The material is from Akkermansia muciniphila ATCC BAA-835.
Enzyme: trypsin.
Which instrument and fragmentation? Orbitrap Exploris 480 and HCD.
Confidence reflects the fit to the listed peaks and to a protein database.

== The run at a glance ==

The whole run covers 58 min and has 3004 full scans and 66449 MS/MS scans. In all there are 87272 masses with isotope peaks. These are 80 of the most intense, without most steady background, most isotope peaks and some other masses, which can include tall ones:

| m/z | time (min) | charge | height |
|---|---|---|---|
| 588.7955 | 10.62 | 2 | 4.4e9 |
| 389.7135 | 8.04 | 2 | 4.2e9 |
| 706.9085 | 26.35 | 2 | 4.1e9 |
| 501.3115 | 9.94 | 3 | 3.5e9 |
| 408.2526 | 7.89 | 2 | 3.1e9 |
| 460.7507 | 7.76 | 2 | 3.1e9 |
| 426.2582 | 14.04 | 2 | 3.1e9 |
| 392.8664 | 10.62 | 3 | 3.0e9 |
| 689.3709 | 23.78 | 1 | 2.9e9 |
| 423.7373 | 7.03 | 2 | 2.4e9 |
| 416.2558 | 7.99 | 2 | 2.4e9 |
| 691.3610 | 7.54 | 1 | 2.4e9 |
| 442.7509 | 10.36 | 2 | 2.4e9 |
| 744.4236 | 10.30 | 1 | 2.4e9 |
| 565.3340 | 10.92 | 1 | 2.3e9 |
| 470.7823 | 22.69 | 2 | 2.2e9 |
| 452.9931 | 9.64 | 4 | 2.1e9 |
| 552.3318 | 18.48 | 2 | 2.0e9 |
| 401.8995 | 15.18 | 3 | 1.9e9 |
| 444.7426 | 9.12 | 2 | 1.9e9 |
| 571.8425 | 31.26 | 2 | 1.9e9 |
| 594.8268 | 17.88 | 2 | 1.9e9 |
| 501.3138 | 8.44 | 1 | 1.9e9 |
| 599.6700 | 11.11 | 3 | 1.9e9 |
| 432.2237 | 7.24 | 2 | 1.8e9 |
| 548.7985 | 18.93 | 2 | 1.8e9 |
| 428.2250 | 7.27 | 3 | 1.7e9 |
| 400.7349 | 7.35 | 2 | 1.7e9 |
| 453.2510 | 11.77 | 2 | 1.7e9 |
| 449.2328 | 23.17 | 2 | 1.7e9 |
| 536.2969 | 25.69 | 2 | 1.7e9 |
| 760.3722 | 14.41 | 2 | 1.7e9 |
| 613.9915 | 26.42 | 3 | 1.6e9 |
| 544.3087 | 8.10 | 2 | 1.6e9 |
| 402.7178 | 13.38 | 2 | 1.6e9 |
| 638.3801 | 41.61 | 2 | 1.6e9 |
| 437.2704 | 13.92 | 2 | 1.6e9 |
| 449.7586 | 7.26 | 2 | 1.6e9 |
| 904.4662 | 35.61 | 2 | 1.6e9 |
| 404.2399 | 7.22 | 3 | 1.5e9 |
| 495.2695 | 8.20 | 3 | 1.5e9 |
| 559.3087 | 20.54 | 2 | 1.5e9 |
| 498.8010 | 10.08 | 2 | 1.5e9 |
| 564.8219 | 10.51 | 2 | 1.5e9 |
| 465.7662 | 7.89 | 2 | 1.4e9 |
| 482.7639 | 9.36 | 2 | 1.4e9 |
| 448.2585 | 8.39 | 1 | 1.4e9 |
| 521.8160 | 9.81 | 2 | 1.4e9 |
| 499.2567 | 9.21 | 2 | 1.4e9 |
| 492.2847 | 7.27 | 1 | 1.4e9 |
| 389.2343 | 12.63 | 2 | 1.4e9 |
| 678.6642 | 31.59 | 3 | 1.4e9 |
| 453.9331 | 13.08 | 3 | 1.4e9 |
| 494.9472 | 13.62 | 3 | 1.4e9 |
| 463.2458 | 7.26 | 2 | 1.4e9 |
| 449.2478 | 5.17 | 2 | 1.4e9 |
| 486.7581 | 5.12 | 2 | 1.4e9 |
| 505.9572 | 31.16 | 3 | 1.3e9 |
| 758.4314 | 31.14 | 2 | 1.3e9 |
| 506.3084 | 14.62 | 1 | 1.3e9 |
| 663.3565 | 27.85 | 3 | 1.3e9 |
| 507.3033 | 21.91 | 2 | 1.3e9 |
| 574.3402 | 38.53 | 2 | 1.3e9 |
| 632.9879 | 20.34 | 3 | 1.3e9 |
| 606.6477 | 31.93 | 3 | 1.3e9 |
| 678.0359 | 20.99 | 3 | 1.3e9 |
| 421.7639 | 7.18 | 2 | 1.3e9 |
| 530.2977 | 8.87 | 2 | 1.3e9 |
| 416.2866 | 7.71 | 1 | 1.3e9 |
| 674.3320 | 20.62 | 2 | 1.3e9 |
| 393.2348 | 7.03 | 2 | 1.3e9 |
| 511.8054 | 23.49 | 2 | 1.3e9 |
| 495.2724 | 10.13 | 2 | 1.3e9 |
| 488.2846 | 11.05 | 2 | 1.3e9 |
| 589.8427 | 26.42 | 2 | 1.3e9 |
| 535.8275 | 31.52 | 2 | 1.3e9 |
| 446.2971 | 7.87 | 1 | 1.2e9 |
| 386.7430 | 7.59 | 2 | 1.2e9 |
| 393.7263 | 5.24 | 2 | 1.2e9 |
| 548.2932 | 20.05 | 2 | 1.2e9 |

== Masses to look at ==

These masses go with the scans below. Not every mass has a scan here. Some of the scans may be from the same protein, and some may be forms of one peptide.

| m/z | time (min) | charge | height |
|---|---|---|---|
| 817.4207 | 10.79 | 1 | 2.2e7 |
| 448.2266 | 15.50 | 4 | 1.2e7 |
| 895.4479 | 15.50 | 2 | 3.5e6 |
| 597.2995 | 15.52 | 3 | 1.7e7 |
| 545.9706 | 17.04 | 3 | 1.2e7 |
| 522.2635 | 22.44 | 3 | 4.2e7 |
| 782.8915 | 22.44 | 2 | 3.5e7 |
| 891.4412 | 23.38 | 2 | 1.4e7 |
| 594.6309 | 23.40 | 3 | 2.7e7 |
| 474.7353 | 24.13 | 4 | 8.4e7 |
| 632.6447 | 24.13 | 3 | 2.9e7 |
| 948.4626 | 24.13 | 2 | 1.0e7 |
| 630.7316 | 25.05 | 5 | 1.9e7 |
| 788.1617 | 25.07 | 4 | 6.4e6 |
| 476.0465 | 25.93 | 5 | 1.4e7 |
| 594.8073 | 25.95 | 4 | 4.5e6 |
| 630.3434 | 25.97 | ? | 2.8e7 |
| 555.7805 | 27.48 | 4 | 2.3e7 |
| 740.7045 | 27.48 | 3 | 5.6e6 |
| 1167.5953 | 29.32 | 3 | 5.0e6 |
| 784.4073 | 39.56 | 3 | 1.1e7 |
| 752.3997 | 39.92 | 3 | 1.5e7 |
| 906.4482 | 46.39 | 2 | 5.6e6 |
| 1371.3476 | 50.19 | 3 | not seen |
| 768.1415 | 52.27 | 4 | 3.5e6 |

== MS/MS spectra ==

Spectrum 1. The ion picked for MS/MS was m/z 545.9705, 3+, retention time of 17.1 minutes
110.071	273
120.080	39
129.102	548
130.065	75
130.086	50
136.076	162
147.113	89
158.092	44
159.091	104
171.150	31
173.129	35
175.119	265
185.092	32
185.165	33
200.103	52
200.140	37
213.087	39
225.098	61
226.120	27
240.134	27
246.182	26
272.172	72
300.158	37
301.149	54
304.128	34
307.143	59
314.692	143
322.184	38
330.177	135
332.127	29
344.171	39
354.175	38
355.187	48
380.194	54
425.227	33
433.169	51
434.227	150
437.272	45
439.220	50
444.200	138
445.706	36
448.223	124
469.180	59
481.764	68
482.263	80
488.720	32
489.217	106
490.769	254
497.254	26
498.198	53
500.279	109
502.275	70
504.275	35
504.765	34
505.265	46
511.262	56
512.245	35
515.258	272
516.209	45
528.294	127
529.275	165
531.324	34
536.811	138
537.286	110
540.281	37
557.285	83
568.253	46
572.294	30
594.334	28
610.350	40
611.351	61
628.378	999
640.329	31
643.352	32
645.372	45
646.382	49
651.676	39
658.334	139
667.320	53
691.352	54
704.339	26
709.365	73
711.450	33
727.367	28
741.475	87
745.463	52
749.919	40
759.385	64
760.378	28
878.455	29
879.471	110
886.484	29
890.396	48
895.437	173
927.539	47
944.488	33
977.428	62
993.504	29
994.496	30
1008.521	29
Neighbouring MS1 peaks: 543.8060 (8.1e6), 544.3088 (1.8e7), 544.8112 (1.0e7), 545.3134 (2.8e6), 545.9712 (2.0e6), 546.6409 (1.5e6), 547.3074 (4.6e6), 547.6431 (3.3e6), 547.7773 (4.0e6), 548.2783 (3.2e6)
Explained peaks: 147.11 [y1 +K], 531.32 [y4 +VRE], 628.38 [y5 +P], 314.69 [y5++], 927.54 [y7 +WI], 749.92 [y12++], 500.28 [y12+++], 225.10 [b2 +HS], 594.33 [b5 +LKQ], 709.37 [b6 +D], 355.19 [b6++], 895.44 [b7 +W], 448.22 [b7++], 1008.52 [b8 +I], 504.77 [b8++], 129.10 [y1-H2O], 130.09 [y1-NH3], 611.35 [y5-NH3], 691.35 [b6-H2O], 439.22 [b7-H2O++], 512.25 [DWIP internal], 110.07 [H immonium], 159.09 [W immonium]
Matches:
* HSLKQDWIPVREK: 0.99
Source protein: Non-specific serine/threonine protein kinase (Amuc_1769, B2UMN1)

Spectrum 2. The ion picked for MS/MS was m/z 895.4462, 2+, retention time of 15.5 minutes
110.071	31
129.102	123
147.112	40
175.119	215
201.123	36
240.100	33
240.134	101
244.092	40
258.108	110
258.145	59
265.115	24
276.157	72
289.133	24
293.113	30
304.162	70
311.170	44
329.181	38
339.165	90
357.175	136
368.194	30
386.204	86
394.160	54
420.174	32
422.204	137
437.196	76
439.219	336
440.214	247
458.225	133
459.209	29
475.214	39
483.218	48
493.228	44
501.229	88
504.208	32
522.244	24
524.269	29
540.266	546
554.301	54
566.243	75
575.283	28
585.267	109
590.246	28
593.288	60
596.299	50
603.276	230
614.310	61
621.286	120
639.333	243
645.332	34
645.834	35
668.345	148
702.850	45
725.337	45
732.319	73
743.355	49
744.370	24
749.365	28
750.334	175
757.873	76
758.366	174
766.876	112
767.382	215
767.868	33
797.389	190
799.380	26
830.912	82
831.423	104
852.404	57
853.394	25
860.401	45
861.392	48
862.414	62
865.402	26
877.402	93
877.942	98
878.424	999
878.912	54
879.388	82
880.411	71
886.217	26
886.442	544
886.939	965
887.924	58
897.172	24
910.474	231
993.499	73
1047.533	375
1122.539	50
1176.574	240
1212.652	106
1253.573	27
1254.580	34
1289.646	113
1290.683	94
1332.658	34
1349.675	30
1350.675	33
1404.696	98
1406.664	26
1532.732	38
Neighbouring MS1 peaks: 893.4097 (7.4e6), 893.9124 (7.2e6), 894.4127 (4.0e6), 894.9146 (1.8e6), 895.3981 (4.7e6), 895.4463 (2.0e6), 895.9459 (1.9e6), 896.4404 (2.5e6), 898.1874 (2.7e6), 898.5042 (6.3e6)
Explained peaks: 175.12 [y1 +R], 304.16 [y2 +E], 554.30 [y4 +LH], 668.35 [y5 +N], 797.39 [y6 +E], 910.47 [y7 +L], 1047.53 [y8 +H], 524.27 [y8++], 1176.57 [y9 +E], 1289.65 [y10 +L], 645.33 [y10++], 1404.70 [y11 +D], 702.85 [y11++], 1532.73 [y12 +Q], 766.88 [y12++], 258.15 [b2 +EK], 386.20 [b3 +Q], 501.23 [b4 +D], 614.31 [b5 +L], 743.36 [b6 +E], 880.41 [b7 +H], 993.50 [b8 +L], 1122.54 [b9 +E], 1349.68 [b11 +NL], 757.87 [y12-H2O++], 758.37 [y12-NH3++], 240.13 [b2-H2O], 368.19 [b3-H2O], 483.22 [b4-H2O], 596.30 [b5-H2O], 725.34 [b6-H2O], 799.38 [b13-H2O++], 886.44 [precursor-H2O++], 886.94 [precursor-NH3++], 244.09 [QD internal], 357.18 [QDL internal], 110.07 [H immonium], 645.83 [y10++ 13C], 1350.68 [b11 13C]
Matches:
* EKQDLEHLENLHER: 0.99
Source protein: Non-specific serine/threonine protein kinase (Amuc_1769, B2UMN1)

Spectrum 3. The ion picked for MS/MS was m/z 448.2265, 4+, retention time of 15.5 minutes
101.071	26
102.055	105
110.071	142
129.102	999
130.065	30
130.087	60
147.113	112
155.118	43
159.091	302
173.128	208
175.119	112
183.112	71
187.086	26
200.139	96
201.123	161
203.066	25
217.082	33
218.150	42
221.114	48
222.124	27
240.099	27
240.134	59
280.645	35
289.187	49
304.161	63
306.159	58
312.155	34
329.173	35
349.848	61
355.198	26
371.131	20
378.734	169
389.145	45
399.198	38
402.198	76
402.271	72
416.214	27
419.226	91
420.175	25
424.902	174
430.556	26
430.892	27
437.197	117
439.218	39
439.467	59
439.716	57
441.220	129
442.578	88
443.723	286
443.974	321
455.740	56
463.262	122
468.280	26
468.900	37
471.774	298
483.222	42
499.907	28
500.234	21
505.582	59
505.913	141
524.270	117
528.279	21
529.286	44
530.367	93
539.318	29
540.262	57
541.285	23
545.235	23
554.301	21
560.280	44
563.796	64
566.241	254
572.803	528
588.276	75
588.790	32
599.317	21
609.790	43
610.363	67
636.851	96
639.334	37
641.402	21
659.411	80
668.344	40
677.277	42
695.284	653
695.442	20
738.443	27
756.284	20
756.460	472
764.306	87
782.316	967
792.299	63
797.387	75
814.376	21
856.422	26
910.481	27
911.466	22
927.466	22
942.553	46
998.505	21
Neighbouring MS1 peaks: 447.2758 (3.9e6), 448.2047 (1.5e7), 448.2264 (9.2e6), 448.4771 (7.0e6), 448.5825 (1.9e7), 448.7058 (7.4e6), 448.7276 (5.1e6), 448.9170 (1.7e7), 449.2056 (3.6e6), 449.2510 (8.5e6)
Same neutral mass as scan 2, in a different charge state and at about the same time. Shared peaks include that scan's y1, y2, y4, y5, y6, y7 and y8++.
Explained peaks: 175.12 [y1 +R], 304.16 [y2 +E], 441.22 [y3 +H], 221.11 [y3++], 554.30 [y4 +L], 668.34 [y5 +N], 797.39 [y6 +E], 399.20 [y6++], 910.48 [y7 +L], 455.74 [y7++], 524.27 [y8++ +H], 349.85 [y8+++], 588.79 [y9++ +E], 430.56 [y10+++ +L], 468.90 [y11+++ +D], 240.13 [b2-H2O], 483.22 [b4-H2O], 609.79 [b10-H2O++], 102.06 [a1], 443.72 [precursor-H2O++++], 443.97 [precursor-NH3++++], 101.07 [Q immonium], 110.07 [H immonium], 430.89 [y10+++ 13C]
Matches:
* EKQDLEHLENLHER: 0.99
Source protein: Non-specific serine/threonine protein kinase (Amuc_1769, B2UMN1)
Likely also present: AKSDWPEKLAAK/3 at m/z 448.58, with 147.11 [y1], 200.14 [b2], 218.15 [y2], 289.19 [y3], 402.20 [b4], 402.27 [y4], 530.37 [y5], 588.28 [b5], 659.41 [y6], 756.46 [y7], 814.38 [b7]

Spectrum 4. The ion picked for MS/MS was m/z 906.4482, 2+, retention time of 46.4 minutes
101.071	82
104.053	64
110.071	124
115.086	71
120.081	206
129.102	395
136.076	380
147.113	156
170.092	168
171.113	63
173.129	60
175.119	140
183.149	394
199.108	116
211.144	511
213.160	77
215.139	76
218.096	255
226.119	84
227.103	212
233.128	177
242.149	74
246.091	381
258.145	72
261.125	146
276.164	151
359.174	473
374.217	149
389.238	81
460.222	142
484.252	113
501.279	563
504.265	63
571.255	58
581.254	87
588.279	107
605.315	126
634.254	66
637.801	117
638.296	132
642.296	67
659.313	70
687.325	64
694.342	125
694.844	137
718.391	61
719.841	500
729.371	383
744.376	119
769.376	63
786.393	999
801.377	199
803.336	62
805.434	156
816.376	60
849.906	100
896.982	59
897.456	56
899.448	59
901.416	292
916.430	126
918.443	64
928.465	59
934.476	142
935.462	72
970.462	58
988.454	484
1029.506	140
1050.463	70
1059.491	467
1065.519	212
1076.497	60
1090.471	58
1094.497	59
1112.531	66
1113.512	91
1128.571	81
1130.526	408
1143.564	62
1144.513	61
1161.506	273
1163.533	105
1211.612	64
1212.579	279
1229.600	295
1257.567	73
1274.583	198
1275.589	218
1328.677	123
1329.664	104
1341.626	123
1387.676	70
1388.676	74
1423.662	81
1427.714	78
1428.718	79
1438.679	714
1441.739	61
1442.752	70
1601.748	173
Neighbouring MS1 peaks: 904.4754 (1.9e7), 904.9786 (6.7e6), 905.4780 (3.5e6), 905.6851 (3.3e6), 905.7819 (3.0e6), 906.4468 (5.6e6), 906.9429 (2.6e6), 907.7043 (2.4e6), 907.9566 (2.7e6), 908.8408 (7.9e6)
Explained peaks: 147.11 [y1 +K], 389.24 [y3 +LE], 504.27 [y4 +D], 605.32 [y5 +T], 718.39 [y6 +I], 805.43 [y7 +S], 934.48 [y8 +E], 1065.52 [y9 +M], 1212.58 [y10 +F], 1341.63 [y11 +E], 1438.68 [y12 +P], 719.84 [y12++], 1601.75 [y13 +Y], 801.38 [y13++], 849.91 [y14++ +P], 211.14 [b2 +LP], 1094.50 [b9], 1423.66 [b12 +ITD], 129.10 [y1-H2O], 258.15 [y2-H2O], 588.28 [y5-NH3], 729.37 [b6-H2O], 1076.50 [b9-H2O], 183.15 [a2], 634.25 [PEFME internal], 104.05 [M immonium], 120.08 [F immonium], 136.08 [Y immonium]
Matches:
* LPYPEFMESITDLEK: 0.90
Source protein: Non-specific serine/threonine protein kinase (Amuc_1769, B2UMN1)
Likely also present: NMITGAAQMDGAILVVAASDGPMPQTR/3 at m/z 905.78, with 175.12 [y1], 246.09 [b2], 359.17 [b3], 460.22 [b4], 501.28 [y4], 786.39 [y7], 901.42 [y8], 988.45 [y9], 1059.49 [y10], 1090.47 [b11], 1130.53 [y11], 1161.51 [b12], 1229.60 [y12], 1274.58 [b13], 1387.68 [b14]

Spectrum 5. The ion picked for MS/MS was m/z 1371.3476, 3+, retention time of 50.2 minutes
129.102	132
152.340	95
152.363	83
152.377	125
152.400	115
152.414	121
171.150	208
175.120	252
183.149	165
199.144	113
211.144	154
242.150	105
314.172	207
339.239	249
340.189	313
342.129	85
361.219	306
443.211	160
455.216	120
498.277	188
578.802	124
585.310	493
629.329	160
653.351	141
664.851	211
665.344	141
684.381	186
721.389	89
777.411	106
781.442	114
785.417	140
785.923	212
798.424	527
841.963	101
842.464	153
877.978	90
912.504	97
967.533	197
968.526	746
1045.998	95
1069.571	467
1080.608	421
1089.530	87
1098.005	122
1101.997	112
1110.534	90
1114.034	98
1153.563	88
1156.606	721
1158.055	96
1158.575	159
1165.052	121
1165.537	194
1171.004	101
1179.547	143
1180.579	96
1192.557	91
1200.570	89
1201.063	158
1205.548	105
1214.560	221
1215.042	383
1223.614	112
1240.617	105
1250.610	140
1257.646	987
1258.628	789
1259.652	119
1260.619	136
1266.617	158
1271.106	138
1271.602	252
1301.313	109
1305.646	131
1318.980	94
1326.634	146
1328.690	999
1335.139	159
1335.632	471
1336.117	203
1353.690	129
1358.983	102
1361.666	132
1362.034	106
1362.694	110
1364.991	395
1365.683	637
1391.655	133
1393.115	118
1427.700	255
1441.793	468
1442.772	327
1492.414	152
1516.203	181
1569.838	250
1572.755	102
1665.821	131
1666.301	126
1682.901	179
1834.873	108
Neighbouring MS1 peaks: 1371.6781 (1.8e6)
Explained peaks: 175.12 [y1 +R], 361.22 [y3 +SV], 498.28 [y4 +H], 585.31 [y5 +S], 684.38 [y6 +V], 798.42 [y7 +N], 968.53 [y9 +GI], 1069.57 [y10 +T], 1156.61 [y11 +S], 578.80 [y11++], 1257.65 [y12 +T], 629.33 [y12++], 1328.69 [y13 +A], 664.85 [y13++], 1441.79 [y14 +L], 721.39 [y14++], 1569.84 [y15 +Q], 785.42 [y15++], 1682.90 [y16 +L], 841.96 [y16++], 1666.30 [y30++], 199.14 [b2 +VV], 314.17 [b3 +D], 443.21 [b4 +E], 653.35 [b6 +PL], 781.44 [b7 +K], 967.53 [b8 +W], 1080.61 [b9 +I], 1336.12 [b23++], 1572.76 [b28++], 1240.62 [y12-NH3], 1335.14 [y25-NH3++], 171.15 [a2], 1365.68 [precursor-NH3+++], 183.15 [PL-CO internal], 211.14 [PL internal], 242.15 [LQ internal], 339.24 [PLK internal], 340.19 [EPL internal], 342.13 [DEP internal], 455.22 [DEPL internal], 785.92 [y15++ 13C], 842.46 [y16++ 13C], 1335.63 [y25-NH3++ 13C]
Matches:
* VVDEPLKWICQDDPIEPDCYALQLATSTGINVSHSVR: 0.99
Source protein: Non-specific serine/threonine protein kinase (Amuc_1769, B2UMN1)

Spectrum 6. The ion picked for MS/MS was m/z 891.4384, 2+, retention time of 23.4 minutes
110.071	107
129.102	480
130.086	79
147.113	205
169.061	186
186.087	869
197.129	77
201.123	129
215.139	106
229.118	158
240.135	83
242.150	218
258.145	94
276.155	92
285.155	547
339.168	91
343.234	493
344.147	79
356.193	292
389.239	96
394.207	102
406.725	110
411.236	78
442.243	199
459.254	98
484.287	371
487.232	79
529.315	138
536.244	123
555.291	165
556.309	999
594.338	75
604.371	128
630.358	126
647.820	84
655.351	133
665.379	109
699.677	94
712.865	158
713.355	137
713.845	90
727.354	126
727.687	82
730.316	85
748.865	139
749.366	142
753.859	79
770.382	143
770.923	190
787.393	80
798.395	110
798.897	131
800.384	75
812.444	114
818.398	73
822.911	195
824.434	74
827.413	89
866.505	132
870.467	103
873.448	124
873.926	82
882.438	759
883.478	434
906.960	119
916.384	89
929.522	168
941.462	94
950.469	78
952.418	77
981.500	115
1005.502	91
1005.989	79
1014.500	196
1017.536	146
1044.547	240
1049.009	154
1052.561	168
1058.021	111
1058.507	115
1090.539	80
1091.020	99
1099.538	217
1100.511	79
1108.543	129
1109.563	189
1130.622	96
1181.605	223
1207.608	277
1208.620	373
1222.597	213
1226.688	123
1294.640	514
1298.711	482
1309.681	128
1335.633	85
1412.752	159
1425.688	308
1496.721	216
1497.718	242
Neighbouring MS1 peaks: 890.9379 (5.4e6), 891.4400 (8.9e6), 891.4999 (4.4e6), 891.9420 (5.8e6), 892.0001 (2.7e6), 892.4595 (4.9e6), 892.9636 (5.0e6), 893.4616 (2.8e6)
Explained peaks: 147.11 [y1 +K], 276.16 [y2 +E], 389.24 [y3 +L], 604.37 [y5 +SK], 866.51 [y7 +YV], 1052.56 [y9 +AD], 1181.61 [y10 +E], 1309.68 [y11 +K], 655.35 [y11++], 712.87 [y12++ +D], 770.38 [y13++ +D], 730.32 [b6], 916.38 [b8 +AD], 753.86 [b13++], 818.40 [b14++ +E], 129.10 [y1-H2O], 130.09 [y1-NH3], 258.15 [y2-H2O], 215.14 [a2], 882.44 [precursor-H2O++]
Matches:
* ELDDKEADYVSKLEK: 0.90
Source protein: Non-specific serine/threonine protein kinase (Amuc_1769, B2UMN1)
Likely also present: GQVAMSYDNGKTWPVK/2 at m/z 890.94, with 186.09 [b2], 285.16 [b3], 343.23 [y3], 356.19 [b4], 487.23 [b5], 529.32 [y4], 630.36 [y5], 929.52 [y8], 1044.55 [y9], 1207.61 [y10], 1294.64 [y11], 1425.69 [y12], 1496.72 [y13]

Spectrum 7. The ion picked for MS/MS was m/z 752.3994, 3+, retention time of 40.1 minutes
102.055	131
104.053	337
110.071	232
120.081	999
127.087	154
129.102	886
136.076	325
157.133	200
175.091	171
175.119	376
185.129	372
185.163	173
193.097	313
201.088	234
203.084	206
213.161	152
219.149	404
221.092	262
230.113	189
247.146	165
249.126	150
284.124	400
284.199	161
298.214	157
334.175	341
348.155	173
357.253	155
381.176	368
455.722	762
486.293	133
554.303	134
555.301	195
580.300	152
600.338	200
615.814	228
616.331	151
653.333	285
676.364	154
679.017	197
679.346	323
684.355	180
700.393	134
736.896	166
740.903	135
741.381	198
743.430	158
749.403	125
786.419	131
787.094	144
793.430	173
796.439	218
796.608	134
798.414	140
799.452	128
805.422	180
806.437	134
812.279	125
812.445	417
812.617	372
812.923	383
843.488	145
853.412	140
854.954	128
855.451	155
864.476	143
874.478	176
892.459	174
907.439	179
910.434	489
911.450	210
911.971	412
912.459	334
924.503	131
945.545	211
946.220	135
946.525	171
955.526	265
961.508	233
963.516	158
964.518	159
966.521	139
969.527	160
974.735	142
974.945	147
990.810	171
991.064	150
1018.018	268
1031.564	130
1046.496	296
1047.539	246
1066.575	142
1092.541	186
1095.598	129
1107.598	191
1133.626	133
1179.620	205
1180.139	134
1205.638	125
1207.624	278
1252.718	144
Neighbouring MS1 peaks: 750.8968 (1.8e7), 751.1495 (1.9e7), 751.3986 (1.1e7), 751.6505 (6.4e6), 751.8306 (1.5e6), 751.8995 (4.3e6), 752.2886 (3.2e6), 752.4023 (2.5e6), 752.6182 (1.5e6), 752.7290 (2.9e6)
Explained peaks: 357.25 [y3 +PLK], 486.29 [y4 +E], 700.39 [y6 +VD], 799.45 [y7 +V], 676.36 [y11++], 740.90 [y12++ +E], 798.41 [y13++ +D], 854.95 [y14++ +L], 911.97 [y15++ +N], 961.51 [y16++ +V], 221.09 [b2 +GY], 334.18 [b3 +L], 129.10 [y1-H2O], 203.08 [b2-H2O], 193.10 [a2], 102.06 [E immonium], 120.08 [F immonium], 136.08 [Y immonium], 855.45 [y14++ 13C]
Matches:
* GYLVNLDENYFKVVDEPLK: 0.90
Source protein: Non-specific serine/threonine protein kinase (Amuc_1769, B2UMN1)

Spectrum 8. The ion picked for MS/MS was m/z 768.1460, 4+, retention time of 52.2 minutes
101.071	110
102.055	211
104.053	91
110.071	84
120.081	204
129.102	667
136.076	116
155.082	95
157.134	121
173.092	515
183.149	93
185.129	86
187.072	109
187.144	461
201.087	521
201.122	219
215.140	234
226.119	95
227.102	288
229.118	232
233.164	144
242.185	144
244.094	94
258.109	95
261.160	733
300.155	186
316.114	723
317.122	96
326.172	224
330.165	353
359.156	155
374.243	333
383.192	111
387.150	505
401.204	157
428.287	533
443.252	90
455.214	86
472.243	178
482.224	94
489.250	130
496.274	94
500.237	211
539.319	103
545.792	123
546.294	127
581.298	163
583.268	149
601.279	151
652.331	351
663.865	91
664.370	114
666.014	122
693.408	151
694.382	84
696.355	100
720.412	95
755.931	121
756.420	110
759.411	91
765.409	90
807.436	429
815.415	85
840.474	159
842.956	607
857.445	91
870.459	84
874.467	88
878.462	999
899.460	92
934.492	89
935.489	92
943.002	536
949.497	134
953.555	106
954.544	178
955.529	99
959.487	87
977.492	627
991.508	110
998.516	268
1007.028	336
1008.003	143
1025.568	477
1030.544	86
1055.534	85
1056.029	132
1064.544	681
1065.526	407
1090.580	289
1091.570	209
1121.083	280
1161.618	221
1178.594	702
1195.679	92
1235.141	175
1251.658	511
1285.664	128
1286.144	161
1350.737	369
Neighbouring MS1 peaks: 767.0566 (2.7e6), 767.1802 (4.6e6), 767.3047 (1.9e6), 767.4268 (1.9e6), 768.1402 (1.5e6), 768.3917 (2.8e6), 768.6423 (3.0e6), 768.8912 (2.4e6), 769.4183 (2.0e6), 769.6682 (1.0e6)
Explained peaks: 428.29 [y4], 693.41 [y6 +HQ], 840.47 [y7 +F], 953.56 [y8 +L], 1195.68 [y10 +NK], 663.87 [y11++ +M], 720.41 [y12++ +L], 755.93 [y13++ +A], 807.44 [y14++ +C], 842.96 [y15++ +A], 878.46 [y16++ +A], 943.00 [y17++ +E], 1007.03 [y18++ +Q], 1064.54 [y19++ +D], 1121.08 [y20++ +L], 1178.59 [y21++ +D], 1235.14 [y22++ +L], 1285.66 [y23++ +T], 857.45 [y23+++], 201.09 [b2 +AE], 316.11 [b3 +D], 387.15 [b4 +A], 500.24 [b5 +L], 601.28 [b6 +T], 129.10 [y1-H2O], 242.19 [y2-H2O], 539.32 [y5-NH3], 934.49 [y17-NH3++], 998.52 [y18-NH3++], 1055.53 [y19-H2O++], 1056.03 [y19-NH3++], 482.22 [b5-H2O], 583.27 [b6-H2O], 696.36 [b7-H2O], 173.09 [a2], 359.16 [a4], 472.24 [a5], 157.13 [AL-CO internal], 185.13 [AL internal], 187.07 [DA internal], 187.14 [LT-CO internal], 201.12 [LD-CO internal], 215.14 [LT internal], 226.12 [QP internal], 229.12 [LD internal], 233.16 [LF-CO internal], 244.09 [DQ internal], 258.11 [QE internal], 261.16 [LF internal], 300.16 [DAL internal], 330.17 [TLD internal], 401.20 [DALT internal], 443.25 [LTLD internal], 101.07 [Q immonium], 102.06 [E immonium], 104.05 [M immonium], 110.07 [H immonium], 120.08 [F immonium], 664.37 [y11++ 13C]
Matches:
* AEDALTLDLDQEAACALMNKLFHQPALK: 0.90
Source protein: Non-specific serine/threonine protein kinase (Amuc_1769, B2UMN1)

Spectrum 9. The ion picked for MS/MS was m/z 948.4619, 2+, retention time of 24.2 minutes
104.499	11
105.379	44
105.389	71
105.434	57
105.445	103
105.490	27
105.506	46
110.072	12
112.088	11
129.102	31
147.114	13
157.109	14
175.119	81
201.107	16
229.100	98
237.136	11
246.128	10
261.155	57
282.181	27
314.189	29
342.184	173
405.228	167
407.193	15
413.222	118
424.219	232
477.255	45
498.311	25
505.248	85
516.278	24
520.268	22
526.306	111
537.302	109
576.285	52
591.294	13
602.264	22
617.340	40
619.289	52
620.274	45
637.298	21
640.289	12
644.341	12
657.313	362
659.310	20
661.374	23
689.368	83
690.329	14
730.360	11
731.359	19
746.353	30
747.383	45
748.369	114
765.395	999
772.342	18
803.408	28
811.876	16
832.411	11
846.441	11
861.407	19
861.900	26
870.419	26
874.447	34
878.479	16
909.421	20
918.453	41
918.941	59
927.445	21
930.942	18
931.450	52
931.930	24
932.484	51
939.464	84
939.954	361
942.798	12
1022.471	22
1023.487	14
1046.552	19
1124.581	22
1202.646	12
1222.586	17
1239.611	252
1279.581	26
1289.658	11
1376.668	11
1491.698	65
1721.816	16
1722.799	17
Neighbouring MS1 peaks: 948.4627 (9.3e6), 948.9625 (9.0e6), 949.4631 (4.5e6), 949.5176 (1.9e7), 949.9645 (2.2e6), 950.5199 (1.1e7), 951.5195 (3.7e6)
Explained peaks: 175.12 [y1 +R], 405.23 [y3 +MV], 657.31 [y5 +HD], 772.34 [y6 +D], 1022.47 [y8 +IH], 1279.58 [y10 +QE], 640.29 [y10++], 870.42 [y14++], 617.34 [b5], 874.45 [b7 +QE], 1124.58 [b9 +IH], 1239.61 [b10 +D], 1376.67 [b11 +H], 1491.70 [b12 +D], 746.35 [b12++], 811.88 [b13++ +M], 1721.82 [b14 +V], 861.41 [b14++], 157.11 [y1-H2O], 1722.80 [y14-NH3], 861.90 [y14-NH3++], 1222.59 [b10-NH3], 846.44 [a7], 939.46 [precursor-H2O++], 939.95 [precursor-NH3++], 110.07 [H immonium], 112.09 [R-NH3 immonium]
Matches:
* RFAIEQEIHDHDMVR: 0.99
Source protein: Non-specific serine/threonine protein kinase (Amuc_1769, B2UMN1)

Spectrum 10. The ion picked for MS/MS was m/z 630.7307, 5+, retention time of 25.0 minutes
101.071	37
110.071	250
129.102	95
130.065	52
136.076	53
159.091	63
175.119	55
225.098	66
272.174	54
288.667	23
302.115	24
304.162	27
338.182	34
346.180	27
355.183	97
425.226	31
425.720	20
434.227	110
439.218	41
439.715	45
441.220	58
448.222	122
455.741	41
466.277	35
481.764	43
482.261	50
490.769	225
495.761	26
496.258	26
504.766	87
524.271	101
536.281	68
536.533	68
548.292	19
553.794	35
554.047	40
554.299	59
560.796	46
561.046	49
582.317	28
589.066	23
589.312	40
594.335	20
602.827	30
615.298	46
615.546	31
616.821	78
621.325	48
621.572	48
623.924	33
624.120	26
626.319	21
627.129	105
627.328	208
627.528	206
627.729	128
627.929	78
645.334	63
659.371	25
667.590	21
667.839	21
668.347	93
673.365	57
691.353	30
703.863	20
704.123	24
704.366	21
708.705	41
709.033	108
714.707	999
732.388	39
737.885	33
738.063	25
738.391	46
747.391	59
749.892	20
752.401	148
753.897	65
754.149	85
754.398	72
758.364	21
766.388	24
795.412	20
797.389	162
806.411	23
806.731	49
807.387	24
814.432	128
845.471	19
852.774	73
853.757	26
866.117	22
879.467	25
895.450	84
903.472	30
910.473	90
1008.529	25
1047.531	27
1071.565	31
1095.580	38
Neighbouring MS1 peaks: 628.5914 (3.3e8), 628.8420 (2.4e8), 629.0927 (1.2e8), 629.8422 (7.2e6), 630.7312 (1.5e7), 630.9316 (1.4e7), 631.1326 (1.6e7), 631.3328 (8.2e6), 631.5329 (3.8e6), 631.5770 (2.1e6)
Relative to scan 2, this peptide measures about 1359.74 Da heavier. Shared peaks include that scan's y2, y4, y5, y6, y7, y8, y8++ and y10++.
Explained peaks: 175.12 [y1 +R], 304.16 [y2 +E], 441.22 [y3 +H], 554.30 [y4 +L], 668.35 [y5 +N], 797.39 [y6 +E], 910.47 [y7 +L], 455.74 [y7++], 1047.53 [y8 +H], 524.27 [y8++], 645.33 [y10++ +LE], 1071.57 [y17++], 714.71 [y17+++], 752.40 [y18+++ +I], 814.43 [y19+++ +W], 852.77 [y20+++ +D], 225.10 [b2 +HS], 338.18 [b3 +L], 466.28 [b4 +K], 594.34 [b5 +Q], 355.18 [b6++ +D], 895.45 [b7 +W], 448.22 [b7++], 1008.53 [b8 +I], 504.77 [b8++], 602.83 [b10++ +PV], 747.39 [b18+++], 866.12 [b21+++ +LEN], 758.36 [y12-NH3++], 288.67 [b5-H2O++], 691.35 [b6-H2O], 346.18 [b6-H2O++], 439.22 [b7-H2O++], 439.72 [b7-NH3++], 495.76 [b8-H2O++], 496.26 [b8-NH3++], 627.13 [precursor-H2O^5], 627.33 [precursor-NH3^5], 302.12 [DW internal], 101.07 [Q immonium], 110.07 [H immonium], 159.09 [W immonium], 627.53 [precursor-NH3^5 13C], 627.73 [precursor-NH3^5 13C2], 627.93 [precursor-NH3^5 13C3]
Matches:
* HSLKQDWIPVREKQDLEHLENLHER: 0.99
Source protein: Non-specific serine/threonine protein kinase (Amuc_1769, B2UMN1)

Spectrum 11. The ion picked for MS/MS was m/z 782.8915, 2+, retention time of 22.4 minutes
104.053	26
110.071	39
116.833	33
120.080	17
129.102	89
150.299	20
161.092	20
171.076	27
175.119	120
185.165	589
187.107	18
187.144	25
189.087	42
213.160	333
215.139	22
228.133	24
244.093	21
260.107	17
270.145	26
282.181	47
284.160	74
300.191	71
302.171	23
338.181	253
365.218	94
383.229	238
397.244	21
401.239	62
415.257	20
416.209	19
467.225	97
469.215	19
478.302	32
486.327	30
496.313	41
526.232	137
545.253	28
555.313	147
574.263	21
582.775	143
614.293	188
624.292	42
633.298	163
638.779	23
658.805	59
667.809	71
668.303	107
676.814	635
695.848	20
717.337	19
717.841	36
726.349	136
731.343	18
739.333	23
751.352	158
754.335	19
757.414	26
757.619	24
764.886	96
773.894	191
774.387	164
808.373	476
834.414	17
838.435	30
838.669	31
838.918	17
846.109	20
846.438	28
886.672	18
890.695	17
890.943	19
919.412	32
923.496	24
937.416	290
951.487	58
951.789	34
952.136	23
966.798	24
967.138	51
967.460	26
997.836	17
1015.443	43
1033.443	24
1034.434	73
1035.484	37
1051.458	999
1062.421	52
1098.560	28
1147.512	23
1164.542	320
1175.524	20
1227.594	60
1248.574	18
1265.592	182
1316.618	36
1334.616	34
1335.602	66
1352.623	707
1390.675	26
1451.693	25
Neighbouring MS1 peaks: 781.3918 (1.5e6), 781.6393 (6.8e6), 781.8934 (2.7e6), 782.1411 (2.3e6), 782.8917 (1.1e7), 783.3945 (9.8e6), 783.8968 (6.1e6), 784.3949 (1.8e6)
Explained peaks: 175.12 [y1 +R], 338.18 [y2 +Y], 467.23 [y3 +E], 614.29 [y4 +F], 751.35 [y5 +H], 808.37 [y6 +G], 937.42 [y7 +E], 469.22 [y7++], 1051.46 [y8 +N], 526.23 [y8++], 1164.54 [y9 +I], 582.78 [y9++], 1265.59 [y10 +T], 633.30 [y10++], 1352.62 [y11 +S], 676.81 [y11++], 1451.69 [y12 +V], 726.35 [y12++], 213.16 [b2 +LV], 300.19 [b3 +S], 401.24 [b4 +T], 757.41 [b7 +INE], 951.49 [b9 +GH], 1098.56 [b10 +F], 1227.59 [b11 +E], 1390.68 [b12 +Y], 919.41 [y7-H2O], 1033.44 [y8-H2O], 1034.43 [y8-NH3], 1147.51 [y9-NH3], 574.26 [y9-NH3++], 1248.57 [y10-NH3], 624.29 [y10-H2O++], 1334.62 [y11-H2O], 1335.60 [y11-NH3], 667.81 [y11-H2O++], 668.30 [y11-NH3++], 717.34 [y12-H2O++], 717.84 [y12-NH3++], 282.18 [b3-H2O], 383.23 [b4-H2O], 496.31 [b5-H2O], 185.17 [a2], 923.50 [a9], 161.09 [ST-CO internal], 171.08 [ST-H2O internal], 187.11 [VS internal], 187.14 [TI-CO internal], 189.09 [ST internal], 215.14 [TI internal], 228.13 [IN internal], 244.09 [NE internal], 284.16 [STI-H2O internal], 302.17 [STI internal], 110.07 [H immonium], 120.08 [F immonium]
Matches:
* LVSTINEGHFEYR: 0.99
Source protein: Non-specific serine/threonine protein kinase (Amuc_1769, B2UMN1)

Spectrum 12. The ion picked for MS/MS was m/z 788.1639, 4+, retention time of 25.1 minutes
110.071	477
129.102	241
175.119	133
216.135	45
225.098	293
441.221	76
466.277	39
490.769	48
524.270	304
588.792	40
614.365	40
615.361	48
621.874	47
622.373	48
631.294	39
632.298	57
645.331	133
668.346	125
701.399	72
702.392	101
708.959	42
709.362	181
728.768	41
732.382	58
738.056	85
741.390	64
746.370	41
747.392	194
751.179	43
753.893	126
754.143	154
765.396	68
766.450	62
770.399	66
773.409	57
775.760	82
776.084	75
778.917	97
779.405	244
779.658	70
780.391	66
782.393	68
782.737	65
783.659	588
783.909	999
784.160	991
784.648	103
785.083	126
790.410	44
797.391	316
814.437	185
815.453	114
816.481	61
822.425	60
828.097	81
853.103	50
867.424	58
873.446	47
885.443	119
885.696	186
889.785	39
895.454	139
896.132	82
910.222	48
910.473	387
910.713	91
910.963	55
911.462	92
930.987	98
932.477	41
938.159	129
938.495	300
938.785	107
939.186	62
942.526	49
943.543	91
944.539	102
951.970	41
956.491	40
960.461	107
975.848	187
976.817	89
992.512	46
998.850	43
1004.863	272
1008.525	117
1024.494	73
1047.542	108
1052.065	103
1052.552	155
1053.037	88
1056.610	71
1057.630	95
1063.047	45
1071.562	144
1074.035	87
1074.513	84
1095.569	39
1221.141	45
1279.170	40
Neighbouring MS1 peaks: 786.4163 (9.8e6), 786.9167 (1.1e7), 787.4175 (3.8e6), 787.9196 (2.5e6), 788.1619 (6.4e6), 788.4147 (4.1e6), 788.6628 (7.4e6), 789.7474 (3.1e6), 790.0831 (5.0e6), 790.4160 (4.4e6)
The same neutral mass as scan 10, in a different charge state and at about the same time. Shared peaks include scan 10's y5, y6, y7, y8, y8++, y10++, y17++ and y19+++.
Explained peaks: 175.12 [y1 +R], 441.22 [y3 +HE], 668.35 [y5 +NL], 797.39 [y6 +E], 910.47 [y7 +L], 1047.54 [y8 +H], 524.27 [y8++], 588.79 [y9++ +E], 645.33 [y10++ +L], 1071.56 [y17++], 1221.14 [y19++ +WI], 814.44 [y19+++], 938.16 [y22+++ +KQD], 975.85 [y23+++ +L], 1004.86 [y24+++ +S], 753.89 [y24++++], 225.10 [b2 +HS], 466.28 [b4 +LK], 709.36 [b6 +QD], 895.45 [b7 +W], 1008.53 [b8 +I], 930.99 [b15++], 1052.07 [b17++ +LE], 747.39 [b18+++ +H], 785.08 [b19+++ +L], 828.10 [b20+++ +E], 992.51 [b24+++], 822.43 [y13-NH3++], 1063.05 [y17-NH3++], 783.66 [precursor-H2O++++], 783.91 [precursor-NH3++++], 110.07 [H immonium], 754.14 [y24++++ 13C], 784.16 [precursor-NH3++++ 13C], 938.50 [y22+++ 13C]
Matches:
* HSLKQDWIPVREKQDLEHLENLHER: 0.99
Source protein: Non-specific serine/threonine protein kinase (Amuc_1769, B2UMN1)

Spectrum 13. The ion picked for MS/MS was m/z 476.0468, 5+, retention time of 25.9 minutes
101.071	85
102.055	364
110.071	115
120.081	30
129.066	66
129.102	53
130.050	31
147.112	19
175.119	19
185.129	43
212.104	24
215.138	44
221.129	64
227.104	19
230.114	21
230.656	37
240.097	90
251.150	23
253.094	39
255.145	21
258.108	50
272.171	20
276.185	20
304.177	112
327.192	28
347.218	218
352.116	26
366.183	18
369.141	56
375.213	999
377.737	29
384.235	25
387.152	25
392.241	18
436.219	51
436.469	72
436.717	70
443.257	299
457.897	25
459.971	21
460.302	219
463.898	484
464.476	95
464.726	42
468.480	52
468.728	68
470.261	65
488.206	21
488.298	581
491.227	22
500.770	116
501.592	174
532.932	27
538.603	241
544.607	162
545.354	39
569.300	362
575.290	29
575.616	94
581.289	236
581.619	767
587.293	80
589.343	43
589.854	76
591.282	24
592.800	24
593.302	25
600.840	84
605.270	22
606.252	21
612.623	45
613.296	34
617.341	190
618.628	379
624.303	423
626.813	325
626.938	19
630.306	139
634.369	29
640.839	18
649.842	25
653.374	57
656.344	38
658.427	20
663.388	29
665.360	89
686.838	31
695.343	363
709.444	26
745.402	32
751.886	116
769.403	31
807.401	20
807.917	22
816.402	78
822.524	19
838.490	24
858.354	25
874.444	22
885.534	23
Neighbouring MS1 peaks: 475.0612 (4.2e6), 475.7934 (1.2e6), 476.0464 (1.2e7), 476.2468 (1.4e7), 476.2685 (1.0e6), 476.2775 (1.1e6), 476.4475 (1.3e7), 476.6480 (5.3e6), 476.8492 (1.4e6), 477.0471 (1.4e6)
Against scan 9, this peptide measures about 480.29 Da heavier. The peaks in common include scan 9's b5, b7 and y1.
Explained peaks: 175.12 [y1 +R], 272.17 [y2 +P], 377.74 [y6++], 443.26 [y7++ +M], 500.77 [y8++ +D], 569.30 [y9++ +H], 626.81 [y10++ +D], 695.34 [y11++ +H], 463.90 [y11+++], 751.89 [y12++ +I], 501.59 [y12+++], 816.40 [y13++ +E], 544.61 [y13+++], 587.29 [y14+++ +Q], 630.31 [y15+++ +E], 304.18 [b2 +RF], 375.21 [b3 +A], 488.30 [b4 +I], 617.34 [b5 +E], 745.40 [b6 +Q], 874.44 [b7 +E], 255.15 [y2-NH3], 807.40 [y13-H2O++], 347.22 [a3], 460.30 [a4], 589.34 [a5], 185.13 [AI internal], 212.10 [NP internal], 230.11 [EQ-CO internal], 240.10 [EQ-H2O internal], 251.15 [IH internal], 253.09 [HD internal], 258.11 [EQ internal], 369.14 [EQE-H2O internal], 384.24 [RLN internal], 387.15 [EQE internal], 101.07 [Q immonium], 102.06 [E immonium], 110.07 [H immonium], 120.08 [F immonium]
Matches:
* RFAIEQEIHDHDMVRLNPR: 0.99
Source protein: Non-specific serine/threonine protein kinase (Amuc_1769, B2UMN1)

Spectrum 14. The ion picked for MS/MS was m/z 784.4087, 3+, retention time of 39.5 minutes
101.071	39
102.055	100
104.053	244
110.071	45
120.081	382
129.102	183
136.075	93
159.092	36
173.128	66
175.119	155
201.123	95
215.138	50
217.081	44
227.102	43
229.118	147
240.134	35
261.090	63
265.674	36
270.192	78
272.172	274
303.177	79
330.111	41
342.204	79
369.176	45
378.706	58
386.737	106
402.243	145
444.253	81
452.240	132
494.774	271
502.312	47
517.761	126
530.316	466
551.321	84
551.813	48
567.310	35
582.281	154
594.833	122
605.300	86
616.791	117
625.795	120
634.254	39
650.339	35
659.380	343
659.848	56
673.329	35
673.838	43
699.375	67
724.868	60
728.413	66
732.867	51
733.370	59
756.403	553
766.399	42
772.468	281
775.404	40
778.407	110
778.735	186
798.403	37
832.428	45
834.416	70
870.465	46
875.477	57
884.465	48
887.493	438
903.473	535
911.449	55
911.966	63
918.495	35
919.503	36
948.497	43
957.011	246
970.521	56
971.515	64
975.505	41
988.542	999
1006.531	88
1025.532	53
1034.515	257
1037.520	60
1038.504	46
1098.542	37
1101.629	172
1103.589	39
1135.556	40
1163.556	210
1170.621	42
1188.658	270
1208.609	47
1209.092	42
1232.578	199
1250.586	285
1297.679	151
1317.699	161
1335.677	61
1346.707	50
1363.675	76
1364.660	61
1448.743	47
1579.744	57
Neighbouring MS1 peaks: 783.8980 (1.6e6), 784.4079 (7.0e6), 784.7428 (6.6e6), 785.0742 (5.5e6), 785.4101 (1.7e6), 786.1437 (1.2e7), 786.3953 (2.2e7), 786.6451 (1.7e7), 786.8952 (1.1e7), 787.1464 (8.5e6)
Explained peaks: 175.12 [y1 +R], 303.18 [y2 +Q], 402.24 [y3 +V], 265.67 [y4++ +K], 659.38 [y5 +E], 772.47 [y6 +L], 386.74 [y6++], 887.49 [y7 +D], 444.25 [y7++], 988.54 [y8 +T], 494.77 [y8++], 1101.63 [y9 +I], 551.32 [y9++], 1188.66 [y10 +S], 594.83 [y10++], 1317.70 [y11 +E], 1448.74 [y12 +M], 724.87 [y12++], 798.40 [y13++ +F], 270.19 [b2 +RL], 756.40 [b6], 378.71 [b6++], 903.47 [b7 +F], 452.24 [b7++], 1034.52 [b8 +M], 517.76 [b8++], 1163.56 [b9 +E], 582.28 [b9++], 1250.59 [b10 +S], 625.80 [b10++], 1363.68 [b11 +I], 732.87 [b12++ +T], 1579.74 [b13 +D], 870.47 [y7-NH3], 971.52 [y8-NH3], 1232.58 [b10-H2O], 616.79 [b10-H2O++], 673.33 [b11-H2O++], 728.41 [a6], 875.48 [a7], 1135.56 [a9], 1335.68 [a11], 778.41 [precursor-H2O+++], 778.74 [precursor-NH3+++], 173.13 [SI-CO internal], 201.12 [SI internal], 215.14 [IT internal], 217.08 [ES internal], 227.10 [PE internal], 229.12 [DL internal], 261.09 [ME internal], 634.25 [PEFME internal], 101.07 [Q immonium], 102.06 [E immonium], 104.05 [M immonium], 120.08 [F immonium], 136.08 [Y immonium], 733.37 [b12++ 13C]
Matches:
* RLPYPEFMESITDLEKVQR: 0.99
Source protein: Non-specific serine/threonine protein kinase (Amuc_1769, B2UMN1)

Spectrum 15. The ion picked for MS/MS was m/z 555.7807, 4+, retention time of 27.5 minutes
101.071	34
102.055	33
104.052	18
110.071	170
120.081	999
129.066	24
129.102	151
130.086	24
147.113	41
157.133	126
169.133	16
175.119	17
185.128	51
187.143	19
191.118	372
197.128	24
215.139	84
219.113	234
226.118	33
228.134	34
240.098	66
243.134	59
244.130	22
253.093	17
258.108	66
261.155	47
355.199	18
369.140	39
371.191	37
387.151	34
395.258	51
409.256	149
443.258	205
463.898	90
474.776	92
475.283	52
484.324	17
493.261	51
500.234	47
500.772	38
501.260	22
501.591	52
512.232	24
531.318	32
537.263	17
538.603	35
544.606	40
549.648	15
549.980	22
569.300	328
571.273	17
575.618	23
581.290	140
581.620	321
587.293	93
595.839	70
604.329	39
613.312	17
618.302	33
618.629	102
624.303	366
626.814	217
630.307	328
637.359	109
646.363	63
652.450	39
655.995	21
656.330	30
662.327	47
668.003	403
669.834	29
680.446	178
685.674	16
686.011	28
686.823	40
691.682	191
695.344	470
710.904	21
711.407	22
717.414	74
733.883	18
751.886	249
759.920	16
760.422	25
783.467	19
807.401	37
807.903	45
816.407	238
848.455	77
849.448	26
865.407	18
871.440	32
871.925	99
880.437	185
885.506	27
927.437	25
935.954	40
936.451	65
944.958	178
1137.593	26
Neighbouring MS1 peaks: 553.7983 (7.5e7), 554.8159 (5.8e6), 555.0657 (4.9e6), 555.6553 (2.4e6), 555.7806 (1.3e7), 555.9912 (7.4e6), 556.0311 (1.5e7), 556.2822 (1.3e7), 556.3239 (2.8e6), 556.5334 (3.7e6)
Relative to scan 13, the neutral mass is about 156.10 Da lighter. Shared peaks include scan 13's y11++, y11+++, y12++, y12+++, y13++, y13+++, y14+++ and y15+++. Moved by the same mass: scan 13's b3 to 219.11 (b2 here).
Explained peaks: 175.12 [y1 +R], 885.51 [y7], 443.26 [y7++], 500.77 [y8++ +D], 1137.59 [y9 +H], 569.30 [y9++], 626.81 [y10++ +D], 695.34 [y11++ +H], 463.90 [y11+++], 751.89 [y12++ +I], 501.59 [y12+++], 816.41 [y13++ +E], 544.61 [y13+++], 880.44 [y14++ +Q], 587.29 [y14+++], 944.96 [y15++ +E], 630.31 [y15+++], 668.00 [y16+++ +I], 691.68 [y17+++ +A], 219.11 [b2 +FA], 618.30 [y10-NH3++], 807.40 [y13-H2O++], 871.93 [y14-NH3++], 935.95 [y15-H2O++], 936.45 [y15-NH3++], 191.12 [a2], 157.13 [AI-CO internal], 185.13 [AI internal], 228.13 [LN internal], 240.10 [EQ-H2O internal], 243.13 [IE internal], 253.09 [HD internal], 258.11 [EQ internal], 369.14 [EQE-H2O internal], 371.19 [IEQ internal], 387.15 [EQE internal], 500.23 [IEQE internal], 101.07 [Q immonium], 102.06 [E immonium], 104.05 [M immonium], 110.07 [H immonium], 120.08 [F immonium], 807.90 [y13-H2O++ 13C]
Matches:
* FAIEQEIHDHDMVRLNPR: 0.99
Source protein: Non-specific serine/threonine protein kinase (Amuc_1769, B2UMN1)
Likely also present: TIRIPVHMIETINK/3 at m/z 555.66, with 147.11 [y1], 215.14 [b2], 261.16 [y2], 484.32 [b4], 604.33 [y5], 680.45 [b6], 717.41 [y6], 848.46 [y7]

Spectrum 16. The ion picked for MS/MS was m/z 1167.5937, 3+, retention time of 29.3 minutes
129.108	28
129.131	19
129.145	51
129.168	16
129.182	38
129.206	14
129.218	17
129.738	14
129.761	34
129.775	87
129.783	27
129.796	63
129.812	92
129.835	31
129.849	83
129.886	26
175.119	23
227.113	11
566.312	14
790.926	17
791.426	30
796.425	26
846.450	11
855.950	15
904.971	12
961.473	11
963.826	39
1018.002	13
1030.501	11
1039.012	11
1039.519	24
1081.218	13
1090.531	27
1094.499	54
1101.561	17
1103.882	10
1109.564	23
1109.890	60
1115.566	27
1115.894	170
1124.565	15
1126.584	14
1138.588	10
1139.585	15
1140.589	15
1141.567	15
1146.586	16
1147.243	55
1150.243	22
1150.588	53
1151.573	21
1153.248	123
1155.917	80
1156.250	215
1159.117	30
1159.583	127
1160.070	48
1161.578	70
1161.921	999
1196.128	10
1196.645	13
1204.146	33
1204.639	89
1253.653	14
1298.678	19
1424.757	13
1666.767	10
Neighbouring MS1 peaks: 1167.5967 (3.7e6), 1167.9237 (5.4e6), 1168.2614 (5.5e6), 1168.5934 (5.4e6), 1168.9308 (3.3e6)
Explained peaks: 175.12 [y1 +R], 566.31 [y4 +LFM], 1424.76 [y12], 790.93 [y13++ +R], 1204.15 [y20++], 1138.59 [y28+++], 1094.50 [b9], 1039.01 [b17++], 846.45 [y14-H2O++], 227.11 [b2-NH3], 1030.50 [b17-NH3++], 1161.58 [precursor-H2O+++], 1161.92 [precursor-NH3+++], 791.43 [y13++ 13C], 1039.52 [b17++ 13C], 1204.64 [y20++ 13C]
Matches:
* SREVGTWYDRIQSVNERPPQPPRGELFMR: 0.60
Source protein: Non-specific serine/threonine protein kinase (Amuc_1769, B2UMN1), if the peptide is right

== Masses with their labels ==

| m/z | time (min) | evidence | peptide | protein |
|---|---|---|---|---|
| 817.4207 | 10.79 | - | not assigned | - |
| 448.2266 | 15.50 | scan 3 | EKQDLEHLENLHER | Non-specific serine/threonine protein kinase (B2UMN1) |
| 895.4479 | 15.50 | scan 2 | EKQDLEHLENLHER | Non-specific serine/threonine protein kinase (B2UMN1) |
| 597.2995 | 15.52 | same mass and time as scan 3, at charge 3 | EKQDLEHLENLHER | Non-specific serine/threonine protein kinase (B2UMN1) |
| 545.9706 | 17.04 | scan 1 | HSLKQDWIPVREK | Non-specific serine/threonine protein kinase (B2UMN1) |
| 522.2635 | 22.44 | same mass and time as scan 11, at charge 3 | LVSTINEGHFEYR | Non-specific serine/threonine protein kinase (B2UMN1) |
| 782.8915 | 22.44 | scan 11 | LVSTINEGHFEYR | Non-specific serine/threonine protein kinase (B2UMN1) |
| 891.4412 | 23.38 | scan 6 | ELDDKEADYVSKLEK | Non-specific serine/threonine protein kinase (B2UMN1) |
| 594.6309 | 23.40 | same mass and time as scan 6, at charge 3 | ELDDKEADYVSKLEK | Non-specific serine/threonine protein kinase (B2UMN1) |
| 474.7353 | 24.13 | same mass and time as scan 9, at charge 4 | RFAIEQEIHDHDMVR | Non-specific serine/threonine protein kinase (B2UMN1) |
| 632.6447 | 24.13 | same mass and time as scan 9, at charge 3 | RFAIEQEIHDHDMVR | Non-specific serine/threonine protein kinase (B2UMN1) |
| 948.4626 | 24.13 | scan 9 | RFAIEQEIHDHDMVR | Non-specific serine/threonine protein kinase (B2UMN1) |
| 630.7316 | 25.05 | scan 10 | HSLKQDWIPVREKQDLEHLENLHER | Non-specific serine/threonine protein kinase (B2UMN1) |
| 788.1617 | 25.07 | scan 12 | HSLKQDWIPVREKQDLEHLENLHER | Non-specific serine/threonine protein kinase (B2UMN1) |
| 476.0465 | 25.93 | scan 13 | RFAIEQEIHDHDMVRLNPR | Non-specific serine/threonine protein kinase (B2UMN1) |
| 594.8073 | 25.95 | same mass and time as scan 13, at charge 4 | RFAIEQEIHDHDMVRLNPR | Non-specific serine/threonine protein kinase (B2UMN1) |
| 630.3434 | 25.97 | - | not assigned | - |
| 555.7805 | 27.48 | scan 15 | FAIEQEIHDHDMVRLNPR | Non-specific serine/threonine protein kinase (B2UMN1) |
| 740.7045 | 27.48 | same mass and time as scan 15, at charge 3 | FAIEQEIHDHDMVRLNPR | Non-specific serine/threonine protein kinase (B2UMN1) |
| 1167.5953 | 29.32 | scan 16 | SREVGTWYDRIQSVNERPPQPPRGELFMR (uncertain) | Non-specific serine/threonine protein kinase (B2UMN1), if the peptide is right |
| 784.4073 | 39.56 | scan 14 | RLPYPEFMESITDLEKVQR | Non-specific serine/threonine protein kinase (B2UMN1) |
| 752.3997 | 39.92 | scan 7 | GYLVNLDENYFKVVDEPLK | Non-specific serine/threonine protein kinase (B2UMN1) |
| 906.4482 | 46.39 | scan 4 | LPYPEFMESITDLEK | Non-specific serine/threonine protein kinase (B2UMN1) |
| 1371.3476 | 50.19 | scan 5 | VVDEPLKWICQDDPIEPDCYALQLATSTGINVSHSVR | Non-specific serine/threonine protein kinase (B2UMN1) |
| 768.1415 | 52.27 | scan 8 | AEDALTLDLDQEAACALMNKLFHQPALK | Non-specific serine/threonine protein kinase (B2UMN1) |

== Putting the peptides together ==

- Scans 1, 2, 3, 4, 5, 6, 7, 8, 9, 10, 11, 12, 13, 14 and 15: 13 peptides of Non-specific serine/threonine protein kinase (Amuc_1769, B2UMN1). These scans cover residues 120-134, 138-156, 190-208, 245-282 and 304-380 of its 1171 residues. Scan 16 may belong here too.